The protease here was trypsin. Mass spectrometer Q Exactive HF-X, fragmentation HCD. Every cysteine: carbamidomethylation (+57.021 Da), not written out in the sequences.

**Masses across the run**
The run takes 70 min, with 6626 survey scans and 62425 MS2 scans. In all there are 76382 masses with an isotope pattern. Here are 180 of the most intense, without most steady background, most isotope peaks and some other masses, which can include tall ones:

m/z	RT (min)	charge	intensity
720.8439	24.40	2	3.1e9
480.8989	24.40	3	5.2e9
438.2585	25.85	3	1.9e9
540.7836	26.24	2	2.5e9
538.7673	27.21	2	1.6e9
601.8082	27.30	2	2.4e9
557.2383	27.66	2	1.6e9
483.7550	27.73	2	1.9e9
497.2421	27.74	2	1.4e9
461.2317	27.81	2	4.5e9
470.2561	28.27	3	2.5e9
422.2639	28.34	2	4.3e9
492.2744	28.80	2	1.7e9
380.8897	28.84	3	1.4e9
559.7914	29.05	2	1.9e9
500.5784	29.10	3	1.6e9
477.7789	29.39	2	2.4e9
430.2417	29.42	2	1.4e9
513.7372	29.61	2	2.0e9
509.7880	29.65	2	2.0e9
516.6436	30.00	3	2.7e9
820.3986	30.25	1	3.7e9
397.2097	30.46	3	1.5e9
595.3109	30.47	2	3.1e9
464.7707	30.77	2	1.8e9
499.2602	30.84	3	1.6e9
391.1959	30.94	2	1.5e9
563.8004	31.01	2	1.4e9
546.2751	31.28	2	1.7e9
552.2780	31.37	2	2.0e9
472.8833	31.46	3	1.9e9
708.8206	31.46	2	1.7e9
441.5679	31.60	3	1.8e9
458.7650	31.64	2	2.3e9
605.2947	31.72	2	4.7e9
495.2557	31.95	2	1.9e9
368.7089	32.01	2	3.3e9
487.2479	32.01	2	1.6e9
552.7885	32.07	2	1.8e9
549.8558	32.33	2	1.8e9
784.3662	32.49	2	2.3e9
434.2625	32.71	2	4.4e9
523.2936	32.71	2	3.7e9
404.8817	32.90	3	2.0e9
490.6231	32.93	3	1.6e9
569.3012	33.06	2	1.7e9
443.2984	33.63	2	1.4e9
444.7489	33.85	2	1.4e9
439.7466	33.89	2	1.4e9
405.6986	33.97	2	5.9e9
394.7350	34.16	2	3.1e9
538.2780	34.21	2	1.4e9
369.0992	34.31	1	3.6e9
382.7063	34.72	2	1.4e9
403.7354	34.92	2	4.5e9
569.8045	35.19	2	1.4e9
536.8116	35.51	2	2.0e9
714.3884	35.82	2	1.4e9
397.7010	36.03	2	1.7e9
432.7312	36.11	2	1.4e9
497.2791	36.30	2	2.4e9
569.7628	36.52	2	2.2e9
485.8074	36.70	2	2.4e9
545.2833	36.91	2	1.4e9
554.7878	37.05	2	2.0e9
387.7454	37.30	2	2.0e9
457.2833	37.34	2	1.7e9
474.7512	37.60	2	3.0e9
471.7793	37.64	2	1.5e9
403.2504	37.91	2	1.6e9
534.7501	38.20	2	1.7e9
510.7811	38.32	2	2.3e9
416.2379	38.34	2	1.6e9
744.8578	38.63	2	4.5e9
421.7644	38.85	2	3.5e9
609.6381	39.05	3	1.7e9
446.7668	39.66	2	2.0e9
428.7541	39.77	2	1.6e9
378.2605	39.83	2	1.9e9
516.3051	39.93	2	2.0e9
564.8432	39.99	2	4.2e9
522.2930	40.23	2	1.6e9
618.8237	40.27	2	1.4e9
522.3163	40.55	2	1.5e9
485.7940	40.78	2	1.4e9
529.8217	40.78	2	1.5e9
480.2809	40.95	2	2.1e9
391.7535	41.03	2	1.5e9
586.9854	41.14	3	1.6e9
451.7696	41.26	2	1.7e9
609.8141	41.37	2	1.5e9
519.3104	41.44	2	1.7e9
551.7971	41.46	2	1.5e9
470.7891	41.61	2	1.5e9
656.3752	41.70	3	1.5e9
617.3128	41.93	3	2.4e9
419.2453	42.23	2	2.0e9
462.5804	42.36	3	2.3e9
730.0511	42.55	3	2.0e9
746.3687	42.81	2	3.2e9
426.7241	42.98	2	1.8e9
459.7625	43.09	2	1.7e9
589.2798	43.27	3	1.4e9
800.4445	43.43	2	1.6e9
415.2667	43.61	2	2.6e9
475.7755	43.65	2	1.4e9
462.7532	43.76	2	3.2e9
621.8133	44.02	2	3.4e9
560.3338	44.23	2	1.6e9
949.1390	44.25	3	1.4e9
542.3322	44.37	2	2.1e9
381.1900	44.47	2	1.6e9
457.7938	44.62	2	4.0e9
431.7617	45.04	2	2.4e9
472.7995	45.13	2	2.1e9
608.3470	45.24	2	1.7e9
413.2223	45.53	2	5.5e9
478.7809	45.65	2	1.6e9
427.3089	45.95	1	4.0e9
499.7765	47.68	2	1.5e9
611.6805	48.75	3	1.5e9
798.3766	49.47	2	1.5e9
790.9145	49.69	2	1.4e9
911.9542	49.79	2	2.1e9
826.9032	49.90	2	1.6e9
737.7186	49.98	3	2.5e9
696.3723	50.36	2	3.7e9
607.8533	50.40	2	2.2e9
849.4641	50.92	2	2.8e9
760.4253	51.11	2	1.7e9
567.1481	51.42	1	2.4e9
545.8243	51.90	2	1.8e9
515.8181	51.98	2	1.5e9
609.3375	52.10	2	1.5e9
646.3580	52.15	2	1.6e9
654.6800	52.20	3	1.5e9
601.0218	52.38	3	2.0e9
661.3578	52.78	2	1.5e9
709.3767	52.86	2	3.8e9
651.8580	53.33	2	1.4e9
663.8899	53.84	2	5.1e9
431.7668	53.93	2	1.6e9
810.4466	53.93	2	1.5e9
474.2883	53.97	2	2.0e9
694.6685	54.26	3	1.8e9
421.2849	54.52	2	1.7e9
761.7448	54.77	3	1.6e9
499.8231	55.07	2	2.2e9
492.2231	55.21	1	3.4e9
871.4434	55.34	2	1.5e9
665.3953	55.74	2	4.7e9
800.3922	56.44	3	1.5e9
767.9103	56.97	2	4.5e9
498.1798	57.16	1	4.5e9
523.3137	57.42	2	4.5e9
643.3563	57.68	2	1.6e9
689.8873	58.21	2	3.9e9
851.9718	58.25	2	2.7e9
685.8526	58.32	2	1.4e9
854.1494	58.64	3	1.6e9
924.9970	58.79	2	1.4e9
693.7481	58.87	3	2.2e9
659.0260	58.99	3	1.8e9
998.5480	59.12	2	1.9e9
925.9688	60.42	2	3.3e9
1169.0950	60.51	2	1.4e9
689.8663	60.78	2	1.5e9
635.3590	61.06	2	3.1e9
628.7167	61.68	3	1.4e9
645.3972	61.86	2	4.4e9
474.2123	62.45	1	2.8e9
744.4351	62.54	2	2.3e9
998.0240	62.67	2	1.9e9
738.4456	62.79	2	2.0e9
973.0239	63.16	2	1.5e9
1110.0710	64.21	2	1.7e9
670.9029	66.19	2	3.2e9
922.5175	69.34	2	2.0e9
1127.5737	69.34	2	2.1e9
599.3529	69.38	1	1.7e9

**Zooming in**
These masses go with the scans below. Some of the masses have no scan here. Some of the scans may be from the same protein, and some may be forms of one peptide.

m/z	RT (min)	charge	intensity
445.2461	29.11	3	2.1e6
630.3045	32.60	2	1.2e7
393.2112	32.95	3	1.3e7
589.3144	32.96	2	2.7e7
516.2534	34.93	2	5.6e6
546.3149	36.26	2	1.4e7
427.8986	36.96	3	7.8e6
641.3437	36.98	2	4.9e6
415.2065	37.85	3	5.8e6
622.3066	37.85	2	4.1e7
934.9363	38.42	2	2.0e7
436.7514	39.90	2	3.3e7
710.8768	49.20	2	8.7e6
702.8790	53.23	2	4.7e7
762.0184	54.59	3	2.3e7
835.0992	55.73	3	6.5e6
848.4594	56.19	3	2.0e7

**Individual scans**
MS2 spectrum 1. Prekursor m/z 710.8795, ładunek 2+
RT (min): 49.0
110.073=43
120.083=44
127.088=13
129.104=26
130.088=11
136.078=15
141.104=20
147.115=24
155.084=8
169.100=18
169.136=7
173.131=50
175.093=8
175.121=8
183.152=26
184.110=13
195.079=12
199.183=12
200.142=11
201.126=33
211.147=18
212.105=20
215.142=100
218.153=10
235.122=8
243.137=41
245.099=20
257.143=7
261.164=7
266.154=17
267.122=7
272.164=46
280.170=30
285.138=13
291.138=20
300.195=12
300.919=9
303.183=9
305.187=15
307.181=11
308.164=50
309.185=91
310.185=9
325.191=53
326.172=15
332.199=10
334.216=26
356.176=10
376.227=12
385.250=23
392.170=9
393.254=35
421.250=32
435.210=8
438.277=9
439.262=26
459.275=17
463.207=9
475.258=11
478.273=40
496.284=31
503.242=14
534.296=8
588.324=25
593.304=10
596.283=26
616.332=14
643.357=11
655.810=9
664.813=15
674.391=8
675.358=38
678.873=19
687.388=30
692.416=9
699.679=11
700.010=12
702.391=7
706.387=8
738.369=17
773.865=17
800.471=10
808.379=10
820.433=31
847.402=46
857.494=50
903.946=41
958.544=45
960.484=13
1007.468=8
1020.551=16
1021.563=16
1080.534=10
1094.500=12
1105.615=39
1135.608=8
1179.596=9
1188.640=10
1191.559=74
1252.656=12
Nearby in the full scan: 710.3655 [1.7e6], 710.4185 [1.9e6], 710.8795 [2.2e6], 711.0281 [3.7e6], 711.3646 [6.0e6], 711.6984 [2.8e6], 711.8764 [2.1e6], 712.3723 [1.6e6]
Peak labels:
mz,ion
120.083,Imm-F
141.104,a2
169.100,b2
175.121,y1
303.183,y3
435.210,a4
459.275,y5
463.207,b4
588.324,y6
643.357,y13-CH4SO^2
675.358,y13^2
678.873,prec-CH4SO^2
687.388,y7
800.471,y8
857.494,y9
958.544,y10
1105.615,y11
1252.656,y12
Candidate: APM[Oxidation]FTGIVEGVGAR
Certainty: 0.99
Source protein: tRNA uridine 5-carboxymethylaminomethyl modification enzyme MnmG (mnmG, A0AAW9JS94)
Likely also present: NPIIFAFHPSAQNCSAASAK (3+), giving y1 147.115, b2 212.105, y2 218.153, y3 305.187, b3 325.191, y4 376.227, b4 438.277, y6 534.296, y10 1007.468, y11 1094.500, y12 1191.559

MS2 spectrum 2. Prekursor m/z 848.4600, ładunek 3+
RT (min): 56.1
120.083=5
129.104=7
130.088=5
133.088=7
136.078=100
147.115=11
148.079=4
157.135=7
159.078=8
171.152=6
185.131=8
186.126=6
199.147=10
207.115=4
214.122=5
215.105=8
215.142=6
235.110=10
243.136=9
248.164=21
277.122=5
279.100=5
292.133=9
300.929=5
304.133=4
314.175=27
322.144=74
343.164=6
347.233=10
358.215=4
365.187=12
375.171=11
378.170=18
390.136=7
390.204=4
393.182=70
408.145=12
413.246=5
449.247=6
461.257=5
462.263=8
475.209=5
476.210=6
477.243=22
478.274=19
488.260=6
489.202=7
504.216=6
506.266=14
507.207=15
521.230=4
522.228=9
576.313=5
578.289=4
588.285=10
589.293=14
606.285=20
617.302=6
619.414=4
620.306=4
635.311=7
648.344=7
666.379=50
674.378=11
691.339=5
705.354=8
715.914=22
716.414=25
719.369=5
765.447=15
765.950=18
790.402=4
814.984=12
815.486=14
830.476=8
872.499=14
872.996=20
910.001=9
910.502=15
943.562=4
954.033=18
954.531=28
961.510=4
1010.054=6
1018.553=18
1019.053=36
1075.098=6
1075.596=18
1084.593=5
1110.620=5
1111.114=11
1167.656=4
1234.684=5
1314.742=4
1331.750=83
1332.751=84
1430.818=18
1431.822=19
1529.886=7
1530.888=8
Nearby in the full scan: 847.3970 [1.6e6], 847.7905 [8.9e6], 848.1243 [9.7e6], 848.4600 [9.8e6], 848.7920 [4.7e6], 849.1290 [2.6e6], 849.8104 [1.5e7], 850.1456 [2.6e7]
Peak labels:
mz,ion
129.104,y1-H2O
130.088,y1-NH3
136.078,Imm-Y
147.115,y1
157.135,internal AI-CO
159.078,b2
171.152,internal VV-CO
185.131,internal AI
199.147,internal VV
207.115,internal YA-CO
215.105,internal DV
215.142,internal IE-CO
235.110,internal YA
243.136,internal IE
248.164,y2
279.100,internal YD
292.133,internal YQ
304.133,b3-H2O
314.175,internal AIE
322.144,b3
365.187,a4
375.171,b4-H2O
378.170,internal YDV
390.136,internal EYD-H2O
393.182,b4
408.145,internal EYD
413.246,internal DVVV
477.243,internal YAIE
478.274,a5
488.260,b5-H2O
506.266,b5
521.230,internal IEYD
522.228,internal IEYD isotope
617.302,b6-H2O
635.311,b6
666.379,y11^2
674.378,y6
715.914,y12^2
716.414,y12^2 isotope
765.447,y13^2
765.950,y13^2 isotope
814.984,y14^2
815.486,y14^2 isotope
830.476,y7
872.499,y15^2
872.996,y15^2 isotope
943.562,y8
954.033,y16^2
954.531,y16^2 isotope
1018.553,y17^2
1019.053,y17^2 isotope
1075.098,y18^2
1075.596,y18^2 isotope
1110.620,y19^2
1111.114,y19^2 isotope
1234.684,y10
1331.750,y11
1332.751,y11 isotope
1430.818,y12
1431.822,y12 isotope
1529.886,y13
1530.888,y13 isotope
Candidate: TGYAIEYDVVVPYQLRPSLETK picked at isotope +2
Certainty: 0.99
Source protein: tRNA uridine 5-carboxymethylaminomethyl modification enzyme MnmG (mnmG, A0AAW9JS94)

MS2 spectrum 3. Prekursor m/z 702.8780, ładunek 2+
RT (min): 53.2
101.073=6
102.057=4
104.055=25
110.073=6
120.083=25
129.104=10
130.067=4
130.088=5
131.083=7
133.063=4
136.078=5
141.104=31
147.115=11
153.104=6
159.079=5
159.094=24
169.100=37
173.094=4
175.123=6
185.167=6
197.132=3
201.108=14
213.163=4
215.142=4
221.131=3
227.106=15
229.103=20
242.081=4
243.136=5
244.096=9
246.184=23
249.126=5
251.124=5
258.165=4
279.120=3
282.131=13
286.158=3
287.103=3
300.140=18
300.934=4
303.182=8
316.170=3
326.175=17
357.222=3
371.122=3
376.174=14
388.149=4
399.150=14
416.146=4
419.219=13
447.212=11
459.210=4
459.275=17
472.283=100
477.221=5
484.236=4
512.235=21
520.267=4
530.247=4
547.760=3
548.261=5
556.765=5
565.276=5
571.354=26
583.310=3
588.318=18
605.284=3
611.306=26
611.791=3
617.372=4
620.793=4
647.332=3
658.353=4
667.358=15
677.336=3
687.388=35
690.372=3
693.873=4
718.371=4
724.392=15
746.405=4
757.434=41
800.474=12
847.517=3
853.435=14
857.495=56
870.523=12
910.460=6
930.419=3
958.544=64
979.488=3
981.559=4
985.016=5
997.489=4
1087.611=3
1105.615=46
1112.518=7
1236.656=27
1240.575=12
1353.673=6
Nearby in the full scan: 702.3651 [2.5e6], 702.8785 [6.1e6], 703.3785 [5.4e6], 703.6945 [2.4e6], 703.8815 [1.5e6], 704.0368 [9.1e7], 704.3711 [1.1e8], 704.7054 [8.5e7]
Compared with scan 1, this peptide measures about 16.00 Da lighter. The peaks in common include scan 1's y3, y5, y6, y7, y8, y9, y10 and y11. Moved by the same mass, divided by the ion's charge: scan 1's b4 to 447.212, y12 to 1236.656, y13^2 to 667.358.
Peak labels:
mz,ion
102.057,Imm-E
104.055,Imm-M
120.083,Imm-F
131.083,internal TG-CO
141.104,a2
159.079,internal TG
169.100,b2
175.123,y1
185.167,internal IV-CO
201.108,internal PM-CO
213.163,internal IV
221.131,internal FT-CO
229.103,internal PM
249.126,internal FT
251.124,internal MF-CO
279.120,internal MF
282.131,b3-H2O
286.158,y3-NH3
300.140,b3
303.182,y3
376.174,internal PMF
419.219,a4
447.212,b4
459.275,y5
477.221,internal PMFT
520.267,a5
530.247,b5-H2O
548.261,b5
588.318,y6
605.284,b6
647.332,internal PMFTGI
658.353,y13-H2O^2
667.358,y13^2
687.388,y7
690.372,a7
693.873,prec-H2O^2
718.371,b7
800.474,y8
857.495,y9
958.544,y10
1087.611,y11-H2O
1105.615,y11
1236.656,y12
Candidate: APMFTGIVEGVGAR
Certainty: 0.99
Source protein: tRNA uridine 5-carboxymethylaminomethyl modification enzyme MnmG (mnmG, A0AAW9JS94)

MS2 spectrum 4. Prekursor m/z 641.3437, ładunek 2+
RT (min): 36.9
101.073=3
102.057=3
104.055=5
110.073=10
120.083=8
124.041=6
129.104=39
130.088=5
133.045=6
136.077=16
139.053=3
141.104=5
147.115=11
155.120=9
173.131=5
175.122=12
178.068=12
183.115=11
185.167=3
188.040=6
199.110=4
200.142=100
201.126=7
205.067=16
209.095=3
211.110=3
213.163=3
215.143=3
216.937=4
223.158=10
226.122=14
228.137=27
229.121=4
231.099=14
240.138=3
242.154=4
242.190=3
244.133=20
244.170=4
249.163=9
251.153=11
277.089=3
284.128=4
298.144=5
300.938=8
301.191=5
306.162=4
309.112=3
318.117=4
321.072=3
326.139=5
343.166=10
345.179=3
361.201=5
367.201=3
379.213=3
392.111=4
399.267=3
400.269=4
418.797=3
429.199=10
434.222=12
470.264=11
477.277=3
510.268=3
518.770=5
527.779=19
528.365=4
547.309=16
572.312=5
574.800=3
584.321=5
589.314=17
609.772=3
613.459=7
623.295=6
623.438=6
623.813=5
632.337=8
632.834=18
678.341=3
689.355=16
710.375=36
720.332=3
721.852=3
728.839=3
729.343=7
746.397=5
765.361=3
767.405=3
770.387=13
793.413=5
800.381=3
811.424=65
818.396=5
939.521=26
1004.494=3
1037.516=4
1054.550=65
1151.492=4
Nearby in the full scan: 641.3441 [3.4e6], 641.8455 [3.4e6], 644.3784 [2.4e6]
Peak labels:
mz,ion
101.073,Imm-Q
104.055,Imm-M
136.077,Imm-Y
175.122,y1
200.142,a2
201.126,internal ID-CO
211.110,b2-NH3
228.137,b2
229.121,internal ID
242.154,internal IQ
244.133,internal DK
306.162,y2
326.139,b3-NH3
343.166,b3
345.179,internal DKT
434.222,y3
470.264,y7^2
518.770,y8-H2O^2
527.779,y8^2
547.309,y4
572.312,b5
584.321,y9^2
632.337,prec-H2O^2
632.834,prec-NH3^2
710.375,y5
793.413,y6-H2O
811.424,y6
939.521,y7
1037.516,y8-NH3
1054.550,y8
Candidate: NIDKTYIQMR
Certainty: 0.99
Source protein: tRNA uridine 5-carboxymethylaminomethyl modification enzyme MnmG (mnmG, A0AAW9JS94)

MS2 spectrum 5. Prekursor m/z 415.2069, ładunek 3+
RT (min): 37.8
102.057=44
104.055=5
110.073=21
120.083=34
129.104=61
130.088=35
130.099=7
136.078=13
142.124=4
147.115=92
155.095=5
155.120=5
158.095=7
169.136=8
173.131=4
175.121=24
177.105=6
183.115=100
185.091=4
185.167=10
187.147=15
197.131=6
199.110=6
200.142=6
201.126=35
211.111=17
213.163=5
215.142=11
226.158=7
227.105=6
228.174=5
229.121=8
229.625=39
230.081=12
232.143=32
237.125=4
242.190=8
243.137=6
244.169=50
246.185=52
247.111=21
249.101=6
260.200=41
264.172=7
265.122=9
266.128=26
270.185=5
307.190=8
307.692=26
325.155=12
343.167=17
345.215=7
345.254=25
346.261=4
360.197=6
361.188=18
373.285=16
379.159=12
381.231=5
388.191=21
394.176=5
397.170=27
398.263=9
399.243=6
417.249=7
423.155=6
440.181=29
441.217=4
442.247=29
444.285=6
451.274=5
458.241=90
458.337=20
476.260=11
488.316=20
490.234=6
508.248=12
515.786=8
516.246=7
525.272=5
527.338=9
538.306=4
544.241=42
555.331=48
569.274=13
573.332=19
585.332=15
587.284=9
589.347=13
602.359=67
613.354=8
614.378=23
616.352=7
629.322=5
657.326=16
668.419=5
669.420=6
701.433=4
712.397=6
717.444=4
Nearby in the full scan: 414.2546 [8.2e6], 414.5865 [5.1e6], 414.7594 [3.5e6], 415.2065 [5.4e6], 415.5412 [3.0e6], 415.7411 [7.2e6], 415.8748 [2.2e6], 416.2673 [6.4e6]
Peak labels:
mz,ion
102.057,Imm-E
104.055,Imm-M
110.073,Imm-H
120.083,Imm-F
158.095,y1-NH3
175.121,y1
229.625,y4^2
232.143,y2
249.101,b2-NH3
266.128,b2
361.188,y3
379.159,b3-H2O
397.170,b3
441.217,y4-NH3
458.241,y4
516.246,a4
544.241,b4
569.274,y5-H2O
587.284,y5
657.326,b5
Candidate: HQMFLEPEGR
Certainty: 0.99
Source protein: tRNA uridine 5-carboxymethylaminomethyl modification enzyme MnmG (mnmG, A0AAW9JS94)
Likely also present: EVNDILK (2+), giving y1 147.115, b2 229.121, y2 260.200, b3 343.167, y3 373.285, y4 488.316, y5 602.359, y6 701.433

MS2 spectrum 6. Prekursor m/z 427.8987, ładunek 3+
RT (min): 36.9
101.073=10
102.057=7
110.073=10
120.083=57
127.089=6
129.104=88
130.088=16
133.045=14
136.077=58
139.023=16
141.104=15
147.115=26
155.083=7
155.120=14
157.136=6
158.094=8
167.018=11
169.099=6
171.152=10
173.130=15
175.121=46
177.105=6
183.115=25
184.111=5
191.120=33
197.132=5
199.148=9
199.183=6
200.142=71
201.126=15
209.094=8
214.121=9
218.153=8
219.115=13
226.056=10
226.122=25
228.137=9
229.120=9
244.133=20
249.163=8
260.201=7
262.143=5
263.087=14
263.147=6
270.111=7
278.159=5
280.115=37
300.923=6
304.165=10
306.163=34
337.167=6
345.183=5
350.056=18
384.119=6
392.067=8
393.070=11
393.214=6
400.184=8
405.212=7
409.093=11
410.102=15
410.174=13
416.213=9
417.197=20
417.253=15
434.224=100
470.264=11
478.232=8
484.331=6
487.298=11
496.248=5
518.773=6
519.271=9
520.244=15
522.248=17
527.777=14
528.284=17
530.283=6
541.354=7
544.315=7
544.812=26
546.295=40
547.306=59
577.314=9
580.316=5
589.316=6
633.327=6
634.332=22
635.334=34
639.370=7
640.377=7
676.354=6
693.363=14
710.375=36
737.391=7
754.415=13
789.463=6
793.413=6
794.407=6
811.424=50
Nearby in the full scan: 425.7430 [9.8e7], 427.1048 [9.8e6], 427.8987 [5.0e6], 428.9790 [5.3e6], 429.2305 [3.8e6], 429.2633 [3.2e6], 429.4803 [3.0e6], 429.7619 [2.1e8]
Same neutral mass as scan 4, at another charge and at about the same time. Recurring here: scan 4's y1, y2, y3, y4, y5, y6, y7^2 and y8^2.
Peak labels:
mz,ion
101.073,Imm-Q
136.077,Imm-Y
158.094,y1-NH3
175.121,y1
200.142,a2
228.137,b2
306.163,y2
345.183,internal DKT
416.213,y3-H2O
417.197,y3-NH3
434.224,y3
470.264,y7^2
518.773,y8-H2O^2
527.777,y8^2
530.283,y4-NH3
547.306,y4
710.375,y5
793.413,y6-H2O
811.424,y6
Candidate: NIDKTYIQMR
Certainty: 0.99
Source protein: tRNA uridine 5-carboxymethylaminomethyl modification enzyme MnmG (mnmG, A0AAW9JS94)

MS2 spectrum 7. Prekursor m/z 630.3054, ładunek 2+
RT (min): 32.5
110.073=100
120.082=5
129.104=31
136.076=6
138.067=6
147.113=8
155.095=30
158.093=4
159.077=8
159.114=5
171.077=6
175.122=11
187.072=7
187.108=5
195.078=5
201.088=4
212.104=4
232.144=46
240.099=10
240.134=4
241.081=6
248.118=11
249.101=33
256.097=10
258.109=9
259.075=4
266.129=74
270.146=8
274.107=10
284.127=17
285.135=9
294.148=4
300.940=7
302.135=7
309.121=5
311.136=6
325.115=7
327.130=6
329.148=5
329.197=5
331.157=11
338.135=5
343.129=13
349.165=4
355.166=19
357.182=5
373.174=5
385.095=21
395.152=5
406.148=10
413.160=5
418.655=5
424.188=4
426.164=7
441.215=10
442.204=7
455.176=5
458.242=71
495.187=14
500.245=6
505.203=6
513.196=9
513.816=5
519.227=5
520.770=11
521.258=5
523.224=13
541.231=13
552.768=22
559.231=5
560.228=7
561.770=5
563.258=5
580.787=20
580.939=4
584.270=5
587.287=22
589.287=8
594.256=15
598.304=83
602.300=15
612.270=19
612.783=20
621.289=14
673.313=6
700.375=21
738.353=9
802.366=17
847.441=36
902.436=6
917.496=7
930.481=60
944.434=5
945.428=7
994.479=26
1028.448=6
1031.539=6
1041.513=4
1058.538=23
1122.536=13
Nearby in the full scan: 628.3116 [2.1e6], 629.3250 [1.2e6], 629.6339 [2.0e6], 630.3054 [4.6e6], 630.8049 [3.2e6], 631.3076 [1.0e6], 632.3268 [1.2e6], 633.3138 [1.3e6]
Relative to scan 5, this peptide measures about 16.00 Da heavier. Recurring here: scan 5's b2, y1, y2, y4 and y5. Shifted by that mass: that scan's b3 to 413.160, b4 to 560.228, b5 to 673.313.
Peak labels:
mz,ion
110.073,Imm-H
120.082,Imm-F
158.093,y1-NH3
159.077,internal EG-CO
175.122,y1
187.072,internal EG
232.144,y2
248.118,b2-H2O
249.101,b2-NH3
266.129,b2
284.127,internal PEG
285.135,y5-H2O^2
294.148,y5^2
349.165,b3-CH4SO
395.152,b3-H2O
413.160,b3
441.215,y4-NH3
458.242,y4
552.768,y9-H2O^2
560.228,b4
561.770,y9^2
587.287,y5
598.304,prec-CH4SO^2
621.289,prec-H2O^2
673.313,b5
700.375,y6
802.366,b6
847.441,y7
930.481,y8-CH4SO
994.479,y8
1028.448,b8
1058.538,y9-CH4SO
1122.536,y9
Candidate: HQM[Oxidation]FLEPEGR
Certainty: 0.99
Source protein: tRNA uridine 5-carboxymethylaminomethyl modification enzyme MnmG (mnmG, A0AAW9JS94)

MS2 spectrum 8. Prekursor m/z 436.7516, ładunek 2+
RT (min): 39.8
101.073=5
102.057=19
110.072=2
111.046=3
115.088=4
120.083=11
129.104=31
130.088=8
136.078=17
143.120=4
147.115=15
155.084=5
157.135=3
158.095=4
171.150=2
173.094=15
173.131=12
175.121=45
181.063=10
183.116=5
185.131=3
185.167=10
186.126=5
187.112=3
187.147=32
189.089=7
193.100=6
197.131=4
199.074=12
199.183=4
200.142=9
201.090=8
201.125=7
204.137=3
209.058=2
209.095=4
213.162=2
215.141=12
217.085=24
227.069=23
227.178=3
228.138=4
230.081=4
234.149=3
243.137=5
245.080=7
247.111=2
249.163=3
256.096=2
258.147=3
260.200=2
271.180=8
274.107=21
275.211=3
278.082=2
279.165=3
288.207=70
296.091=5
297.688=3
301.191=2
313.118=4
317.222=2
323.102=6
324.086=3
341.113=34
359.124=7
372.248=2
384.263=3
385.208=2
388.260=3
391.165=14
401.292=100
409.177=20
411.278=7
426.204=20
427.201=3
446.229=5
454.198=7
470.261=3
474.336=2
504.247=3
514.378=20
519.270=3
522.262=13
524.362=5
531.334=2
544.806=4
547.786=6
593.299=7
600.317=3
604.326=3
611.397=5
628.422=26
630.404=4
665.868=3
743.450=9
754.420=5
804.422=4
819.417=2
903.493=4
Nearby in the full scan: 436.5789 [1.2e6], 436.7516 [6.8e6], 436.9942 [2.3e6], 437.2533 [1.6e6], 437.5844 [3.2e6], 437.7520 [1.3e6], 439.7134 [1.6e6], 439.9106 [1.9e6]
Peak labels:
mz,ion
102.057,a1
158.095,y1-NH3
175.121,y1
199.183,internal II-CO
200.142,internal NI-CO
217.085,a2
227.069,b2-H2O
227.178,internal II
228.138,internal NI
230.081,internal DN
245.080,b2
271.180,y2-NH3
288.207,y2
341.113,b3-H2O
359.124,b3
384.263,y3-NH3
401.292,y3
454.198,b4-H2O
514.378,y4
611.397,y5-NH3
628.422,y5
743.450,y6
Candidate: EDNIILR
Certainty: 0.99
Source protein: tRNA uridine 5-carboxymethylaminomethyl modification enzyme MnmG (mnmG, A0AAW9JS94)

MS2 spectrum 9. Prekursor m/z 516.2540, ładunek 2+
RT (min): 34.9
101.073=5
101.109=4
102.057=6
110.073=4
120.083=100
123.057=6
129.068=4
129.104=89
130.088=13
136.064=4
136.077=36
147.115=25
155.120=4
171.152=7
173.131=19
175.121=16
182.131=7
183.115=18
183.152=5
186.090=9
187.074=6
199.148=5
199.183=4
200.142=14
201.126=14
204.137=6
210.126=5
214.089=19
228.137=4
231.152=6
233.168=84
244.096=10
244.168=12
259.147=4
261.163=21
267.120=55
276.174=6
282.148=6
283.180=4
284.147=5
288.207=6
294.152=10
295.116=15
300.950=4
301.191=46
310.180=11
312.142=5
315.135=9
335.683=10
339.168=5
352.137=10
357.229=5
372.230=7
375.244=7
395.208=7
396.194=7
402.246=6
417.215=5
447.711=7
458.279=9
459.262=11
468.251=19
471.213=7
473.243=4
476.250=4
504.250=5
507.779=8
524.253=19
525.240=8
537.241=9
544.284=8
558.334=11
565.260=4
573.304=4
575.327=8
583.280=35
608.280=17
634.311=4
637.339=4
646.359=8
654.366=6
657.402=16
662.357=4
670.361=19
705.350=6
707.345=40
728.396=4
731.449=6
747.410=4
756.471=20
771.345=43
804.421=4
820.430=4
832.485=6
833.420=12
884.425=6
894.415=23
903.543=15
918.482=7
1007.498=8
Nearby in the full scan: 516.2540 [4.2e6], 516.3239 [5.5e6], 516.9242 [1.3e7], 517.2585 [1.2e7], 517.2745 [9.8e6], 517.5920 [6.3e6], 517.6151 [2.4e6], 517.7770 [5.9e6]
Peak labels:
mz,ion
101.109,Imm-K
102.057,Imm-E
120.083,Imm-F
129.104,y1-H2O
130.088,y1-NH3
136.077,Imm-Y
147.115,y1
233.168,a2
261.163,b2
294.152,y2
315.135,internal ANE
473.243,y4-CH4SO
537.241,y4
544.284,y5-CH4SO
608.280,y5
707.345,y6-CH4SO
771.345,y6
820.430,y7-CH4SO
884.425,y7
Candidate: FLYANEM[Oxidation]K
Certainty: 0.99
Source protein: tRNA uridine 5-carboxymethylaminomethyl modification enzyme MnmG (mnmG, A0AAW9JS94)

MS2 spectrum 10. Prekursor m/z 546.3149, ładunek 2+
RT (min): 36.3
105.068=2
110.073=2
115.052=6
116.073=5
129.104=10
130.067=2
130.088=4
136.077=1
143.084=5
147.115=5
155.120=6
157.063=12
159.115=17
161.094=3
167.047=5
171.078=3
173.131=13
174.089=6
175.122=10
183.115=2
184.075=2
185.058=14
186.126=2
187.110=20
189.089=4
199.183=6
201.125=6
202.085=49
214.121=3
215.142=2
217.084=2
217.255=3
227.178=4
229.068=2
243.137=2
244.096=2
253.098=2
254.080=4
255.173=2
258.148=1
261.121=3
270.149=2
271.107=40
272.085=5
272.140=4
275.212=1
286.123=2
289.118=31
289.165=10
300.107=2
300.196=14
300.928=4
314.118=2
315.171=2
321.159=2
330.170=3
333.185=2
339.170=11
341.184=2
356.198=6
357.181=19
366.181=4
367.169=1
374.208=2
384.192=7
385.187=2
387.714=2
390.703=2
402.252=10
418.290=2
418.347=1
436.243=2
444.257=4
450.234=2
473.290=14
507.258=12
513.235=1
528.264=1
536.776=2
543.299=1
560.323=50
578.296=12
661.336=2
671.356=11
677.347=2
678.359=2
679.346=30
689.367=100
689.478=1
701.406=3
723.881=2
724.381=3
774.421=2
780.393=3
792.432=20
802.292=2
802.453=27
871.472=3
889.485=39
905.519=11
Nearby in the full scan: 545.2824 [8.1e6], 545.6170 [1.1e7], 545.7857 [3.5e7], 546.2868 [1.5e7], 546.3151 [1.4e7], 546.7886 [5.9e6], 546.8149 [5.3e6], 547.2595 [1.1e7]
Peak labels:
mz,ion
159.115,a2
175.122,y1
187.110,b2
300.196,b3
387.714,y8-H2O^2
444.257,y9-H2O^2
450.234,y4
507.258,y5
578.296,y6
661.336,y7-H2O
679.346,y7
774.421,y8-H2O
792.432,y8
905.519,y9
Candidate: SVILTAGTSSR
Certainty: 0.99
Source protein: tRNA uridine 5-carboxymethylaminomethyl modification enzyme MnmG (mnmG, A0AAW9JS94)
Likely also present: SNSIESAINR (2+), giving b2 202.085, b3 289.118, y2 289.165, y3 402.252, y4 473.290, y5 560.323, y6 689.367, y7 802.453, y8 889.485

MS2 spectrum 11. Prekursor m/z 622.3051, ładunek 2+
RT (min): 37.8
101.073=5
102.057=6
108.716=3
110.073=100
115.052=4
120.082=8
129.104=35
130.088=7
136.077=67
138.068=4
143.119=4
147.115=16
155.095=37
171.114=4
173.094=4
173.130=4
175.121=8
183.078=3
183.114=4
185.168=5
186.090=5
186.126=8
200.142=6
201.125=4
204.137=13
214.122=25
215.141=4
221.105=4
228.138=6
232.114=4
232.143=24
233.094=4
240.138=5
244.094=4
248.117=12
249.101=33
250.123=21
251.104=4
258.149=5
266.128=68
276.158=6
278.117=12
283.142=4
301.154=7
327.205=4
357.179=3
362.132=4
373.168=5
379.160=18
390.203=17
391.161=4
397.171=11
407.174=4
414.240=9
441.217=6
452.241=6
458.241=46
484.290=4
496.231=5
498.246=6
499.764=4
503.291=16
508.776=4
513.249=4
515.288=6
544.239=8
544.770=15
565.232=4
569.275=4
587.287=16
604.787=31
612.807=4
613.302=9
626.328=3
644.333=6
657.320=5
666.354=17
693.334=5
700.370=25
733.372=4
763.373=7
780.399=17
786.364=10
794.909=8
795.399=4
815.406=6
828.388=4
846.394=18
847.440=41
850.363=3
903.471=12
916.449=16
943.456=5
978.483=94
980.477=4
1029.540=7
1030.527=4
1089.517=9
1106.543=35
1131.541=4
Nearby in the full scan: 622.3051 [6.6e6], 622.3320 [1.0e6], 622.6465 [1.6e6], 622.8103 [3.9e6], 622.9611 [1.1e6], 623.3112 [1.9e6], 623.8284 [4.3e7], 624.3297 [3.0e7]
Same neutral mass as scan 5, at another charge and at about the same time. The peaks in common include scan 5's b2, b3, b4, b5, y1, y2, y4 and y5.
Peak labels:
mz,ion
101.073,Imm-Q
102.057,Imm-E
110.073,Imm-H
120.082,Imm-F
175.121,y1
232.143,y2
248.117,b2-H2O
249.101,b2-NH3
266.128,b2
379.160,b3-H2O
397.171,b3
441.217,y4-NH3
458.241,y4
544.239,b4
544.770,y9-H2O^2
569.275,y5-H2O
587.287,y5
613.302,prec-H2O^2
657.320,b5
700.370,y6
786.364,b6
847.440,y7
978.483,y8
1089.517,y9-NH3
1106.543,y9
Candidate: HQMFLEPEGR
Certainty: 0.99
Source protein: tRNA uridine 5-carboxymethylaminomethyl modification enzyme MnmG (mnmG, A0AAW9JS94)
Likely also present: NYAEEKDIPLKDMDGK (3+), giving y1 147.115, y2 204.137, b2 278.117, y5 565.232, y6 693.334, b7 850.363, y8 903.471

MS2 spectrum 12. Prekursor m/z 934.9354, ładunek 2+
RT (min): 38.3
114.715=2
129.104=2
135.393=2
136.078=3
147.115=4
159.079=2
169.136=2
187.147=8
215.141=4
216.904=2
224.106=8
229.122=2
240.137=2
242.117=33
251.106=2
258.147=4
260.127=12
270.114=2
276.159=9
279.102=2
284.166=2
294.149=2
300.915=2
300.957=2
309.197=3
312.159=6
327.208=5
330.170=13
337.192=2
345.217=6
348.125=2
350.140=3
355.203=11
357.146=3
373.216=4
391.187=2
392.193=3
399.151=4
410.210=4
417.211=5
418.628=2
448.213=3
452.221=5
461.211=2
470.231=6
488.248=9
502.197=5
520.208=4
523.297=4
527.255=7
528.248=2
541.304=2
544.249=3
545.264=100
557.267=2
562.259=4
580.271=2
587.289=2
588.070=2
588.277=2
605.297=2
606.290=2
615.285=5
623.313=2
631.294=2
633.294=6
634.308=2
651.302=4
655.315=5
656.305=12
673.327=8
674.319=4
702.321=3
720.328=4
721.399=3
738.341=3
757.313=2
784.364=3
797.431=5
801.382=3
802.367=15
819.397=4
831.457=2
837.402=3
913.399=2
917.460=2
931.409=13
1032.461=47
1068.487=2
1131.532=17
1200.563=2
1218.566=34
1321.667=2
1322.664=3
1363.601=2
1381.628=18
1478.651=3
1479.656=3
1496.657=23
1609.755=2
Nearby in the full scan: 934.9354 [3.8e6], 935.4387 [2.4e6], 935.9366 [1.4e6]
Peak labels:
mz,ion
129.104,y1-H2O
136.078,Imm-Y
147.115,y1
159.079,b2
187.147,internal TI-CO
215.141,internal TI
229.122,internal ID
242.117,b3-H2O
251.106,internal YS
258.147,y2-H2O
260.127,b3
270.114,internal PGD
276.159,y2
279.102,internal DY
312.159,internal TID-H2O
330.170,internal TID
345.217,a4
355.203,b4-H2O
373.216,b4
391.187,y3
448.213,y4
470.231,b5-H2O
527.255,y5-H2O
545.264,y5
557.267,y10-H2O^2
623.313,a6
633.294,b6-H2O
651.302,b6
655.315,y6-H2O
656.305,y6-NH3
673.327,y6
720.328,b7-H2O
738.341,b7
784.364,y7-H2O
802.367,y7
819.397,b8-H2O
837.402,b8
913.399,y8-H2O
931.409,y8
1032.461,y9
1131.532,y10
1200.563,y11-H2O
1218.566,y11
1381.628,y12
1478.651,y13-H2O
1479.656,y13-H2O isotope
1496.657,y13
1609.755,y14
Candidate: ASTIDYSVTEEQPGDEK
Certainty: 0.99
Source protein: tRNA uridine 5-carboxymethylaminomethyl modification enzyme MnmG (mnmG, A0AAW9JS94)

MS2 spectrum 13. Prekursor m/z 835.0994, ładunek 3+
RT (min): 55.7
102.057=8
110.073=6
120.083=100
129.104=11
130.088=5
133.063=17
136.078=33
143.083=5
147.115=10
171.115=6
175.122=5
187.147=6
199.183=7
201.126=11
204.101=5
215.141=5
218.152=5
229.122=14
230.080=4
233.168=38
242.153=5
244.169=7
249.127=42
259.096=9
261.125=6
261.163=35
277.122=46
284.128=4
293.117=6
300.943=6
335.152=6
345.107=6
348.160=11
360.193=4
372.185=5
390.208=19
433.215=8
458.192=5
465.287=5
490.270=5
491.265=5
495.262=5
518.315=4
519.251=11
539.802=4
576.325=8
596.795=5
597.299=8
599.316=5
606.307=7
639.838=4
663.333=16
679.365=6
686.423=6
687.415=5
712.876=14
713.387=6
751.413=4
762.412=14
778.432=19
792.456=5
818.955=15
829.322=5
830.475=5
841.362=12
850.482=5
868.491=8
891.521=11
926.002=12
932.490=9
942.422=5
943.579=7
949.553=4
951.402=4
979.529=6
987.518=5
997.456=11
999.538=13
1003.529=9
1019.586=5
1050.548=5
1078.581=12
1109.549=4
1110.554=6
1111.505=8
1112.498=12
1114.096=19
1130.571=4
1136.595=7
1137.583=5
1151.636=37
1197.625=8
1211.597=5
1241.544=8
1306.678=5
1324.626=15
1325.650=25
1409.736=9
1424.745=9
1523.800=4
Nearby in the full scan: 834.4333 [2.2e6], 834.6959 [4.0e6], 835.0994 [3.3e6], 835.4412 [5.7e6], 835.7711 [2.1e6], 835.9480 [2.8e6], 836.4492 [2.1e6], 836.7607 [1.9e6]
Peak labels:
mz,ion
102.057,Imm-E
110.073,Imm-H
120.083,Imm-F
175.122,y1
249.127,a2
277.122,b2
348.160,b3
599.316,y13^2
663.333,y15^2
712.876,y16^2
762.412,y17^2
818.955,y18^2
868.491,y19^2
926.002,y20^2
932.490,y10
999.538,y21^2
1003.529,y11
1050.548,b22^2
1078.581,y23^2
1114.096,y24^2
1197.625,y13
1306.678,b13
1424.745,y16
1523.800,y17
Candidate: FEAGTFDVIVVGAGHAGSEAALASAR
Certainty: 0.99
Source protein: tRNA uridine 5-carboxymethylaminomethyl modification enzyme MnmG (mnmG, A0AAW9JS94)
Likely also present: FLEEPYLPHAIVGAN (2+), giving y1 133.063, y2 204.101, y3 261.125, b2 261.163, y4 360.193, b3 390.208, b4 519.251, y8 778.432, y9 891.521, y11 1151.636

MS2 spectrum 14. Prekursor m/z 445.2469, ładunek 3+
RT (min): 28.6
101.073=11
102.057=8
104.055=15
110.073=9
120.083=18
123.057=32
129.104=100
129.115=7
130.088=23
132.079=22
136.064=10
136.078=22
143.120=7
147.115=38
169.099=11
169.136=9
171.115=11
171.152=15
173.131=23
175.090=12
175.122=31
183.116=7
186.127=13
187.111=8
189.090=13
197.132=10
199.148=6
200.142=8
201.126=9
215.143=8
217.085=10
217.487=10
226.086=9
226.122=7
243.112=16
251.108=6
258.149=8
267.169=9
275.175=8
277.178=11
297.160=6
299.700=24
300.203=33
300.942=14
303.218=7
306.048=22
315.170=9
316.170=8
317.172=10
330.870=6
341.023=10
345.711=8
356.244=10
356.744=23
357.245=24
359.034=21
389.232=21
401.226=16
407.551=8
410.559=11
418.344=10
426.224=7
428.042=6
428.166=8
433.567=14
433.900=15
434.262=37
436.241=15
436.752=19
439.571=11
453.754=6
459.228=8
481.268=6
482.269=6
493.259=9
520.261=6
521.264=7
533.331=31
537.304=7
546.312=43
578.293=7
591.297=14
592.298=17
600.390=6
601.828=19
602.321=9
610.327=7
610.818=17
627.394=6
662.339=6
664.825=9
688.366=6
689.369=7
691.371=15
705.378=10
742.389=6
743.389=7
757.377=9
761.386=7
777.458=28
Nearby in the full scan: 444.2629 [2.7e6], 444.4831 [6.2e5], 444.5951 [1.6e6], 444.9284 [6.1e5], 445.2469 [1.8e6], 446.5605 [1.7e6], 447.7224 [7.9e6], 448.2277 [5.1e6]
Peak labels:
mz,ion
101.073,Imm-Q
102.057,Imm-E
104.055,Imm-M
120.083,Imm-F
129.115,Imm-R
175.122,y1
226.086,b2-NH3
243.112,b2
267.169,y4^2
297.160,internal GKE-H2O
303.218,y2
315.170,internal GKE
389.232,y6^2
434.262,y3
439.571,prec-NH3^3
453.754,y7^2
533.331,y4
537.304,y9-H2O^2
546.312,y9^2
601.828,y10-NH3^2
777.458,y6
Candidate: NQGKEPFVMKR
Certainty: 0.99
Source protein: tRNA uridine 5-carboxymethylaminomethyl modification enzyme MnmG (mnmG, A0AAW9JS94)

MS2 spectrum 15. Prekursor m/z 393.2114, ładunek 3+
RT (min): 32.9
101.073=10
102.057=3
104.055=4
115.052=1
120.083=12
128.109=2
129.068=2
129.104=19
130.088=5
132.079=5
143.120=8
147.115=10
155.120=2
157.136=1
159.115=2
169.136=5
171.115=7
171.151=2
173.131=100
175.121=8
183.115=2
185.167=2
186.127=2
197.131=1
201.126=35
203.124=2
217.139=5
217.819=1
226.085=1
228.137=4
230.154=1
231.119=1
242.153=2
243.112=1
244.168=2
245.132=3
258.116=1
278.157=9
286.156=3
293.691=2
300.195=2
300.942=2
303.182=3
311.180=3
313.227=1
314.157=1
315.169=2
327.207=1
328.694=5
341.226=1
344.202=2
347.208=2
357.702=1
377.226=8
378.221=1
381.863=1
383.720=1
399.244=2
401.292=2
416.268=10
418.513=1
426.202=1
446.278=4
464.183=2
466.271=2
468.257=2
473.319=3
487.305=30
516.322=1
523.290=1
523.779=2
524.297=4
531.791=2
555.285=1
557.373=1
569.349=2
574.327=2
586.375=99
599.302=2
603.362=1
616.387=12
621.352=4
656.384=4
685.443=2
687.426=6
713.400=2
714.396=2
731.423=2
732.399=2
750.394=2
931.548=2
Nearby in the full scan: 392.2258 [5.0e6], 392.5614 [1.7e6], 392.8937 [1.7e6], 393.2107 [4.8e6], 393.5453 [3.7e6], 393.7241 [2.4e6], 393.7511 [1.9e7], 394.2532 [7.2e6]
Compared with scan 14, the neutral mass is about 156.11 Da lighter. Recurring here: scan 14's b2. Moved by the same mass, divided by the ion's charge: scan 14's y2 to 147.115 (y1 here), y3 to 278.157 (y2 here), y4 to 377.226 (y3 here), y6 to 621.352 (y5 here), y6^2 to 311.180 (y5^2 here).
Peak labels:
mz,ion
101.073,Imm-Q
102.057,Imm-E
104.055,Imm-M
120.083,Imm-F
129.104,y1-H2O
130.088,y1-NH3
147.115,y1
226.085,b2-NH3
243.112,b2
278.157,y2
311.180,y5^2
377.226,y3
468.257,y8^2
523.290,y9-H2O^2
523.779,y9-NH3^2
524.297,y4
621.352,y5
750.394,y6
Candidate: NQGKEPFVMK
Certainty: 0.90
Source protein: tRNA uridine 5-carboxymethylaminomethyl modification enzyme MnmG (mnmG, A0AAW9JS94)
Likely also present: TVVALQR (2+), giving y1 175.121, b2 201.126, b3 300.195, y2 303.182, y3 416.268, y4 487.305, y5 586.375, y6 685.443

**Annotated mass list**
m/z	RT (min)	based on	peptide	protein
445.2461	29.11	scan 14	NQGKEPFVMKR	mnmG
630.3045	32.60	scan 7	HQM[Oxidation]FLEPEGR	mnmG
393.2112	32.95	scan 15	NQGKEPFVMK	mnmG
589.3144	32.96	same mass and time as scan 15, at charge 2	NQGKEPFVMK	mnmG
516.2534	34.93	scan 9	FLYANEM[Oxidation]K	mnmG
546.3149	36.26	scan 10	SVILTAGTSSR	mnmG
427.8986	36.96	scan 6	NIDKTYIQMR	mnmG
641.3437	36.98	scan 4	NIDKTYIQMR	mnmG
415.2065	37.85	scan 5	HQMFLEPEGR	mnmG
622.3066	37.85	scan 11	HQMFLEPEGR	mnmG
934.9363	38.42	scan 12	ASTIDYSVTEEQPGDEK	mnmG
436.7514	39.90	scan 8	EDNIILR	mnmG
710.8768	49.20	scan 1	APM[Oxidation]FTGIVEGVGAR	mnmG
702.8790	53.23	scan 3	APMFTGIVEGVGAR	mnmG
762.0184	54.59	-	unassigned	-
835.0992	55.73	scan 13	FEAGTFDVIVVGAGHAGSEAALASAR	mnmG
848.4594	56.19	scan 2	TGYAIEYDVVVPYQLRPSLETK picked at isotope +2	mnmG

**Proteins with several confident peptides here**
- Scans 1, 2, 3, 4, 5, 6, 7, 8, 9, 10, 11, 12, 13, 14 and 15: 11 peptides of tRNA uridine 5-carboxymethylaminomethyl modification enzyme MnmG (mnmG, A0AAW9JS94). These scans cover residues 4-29, 75-84, 104-111, 117-123, 152-162, 209-225, 265-278, 296-305, 342-363 and 398-408 of its 632 residues.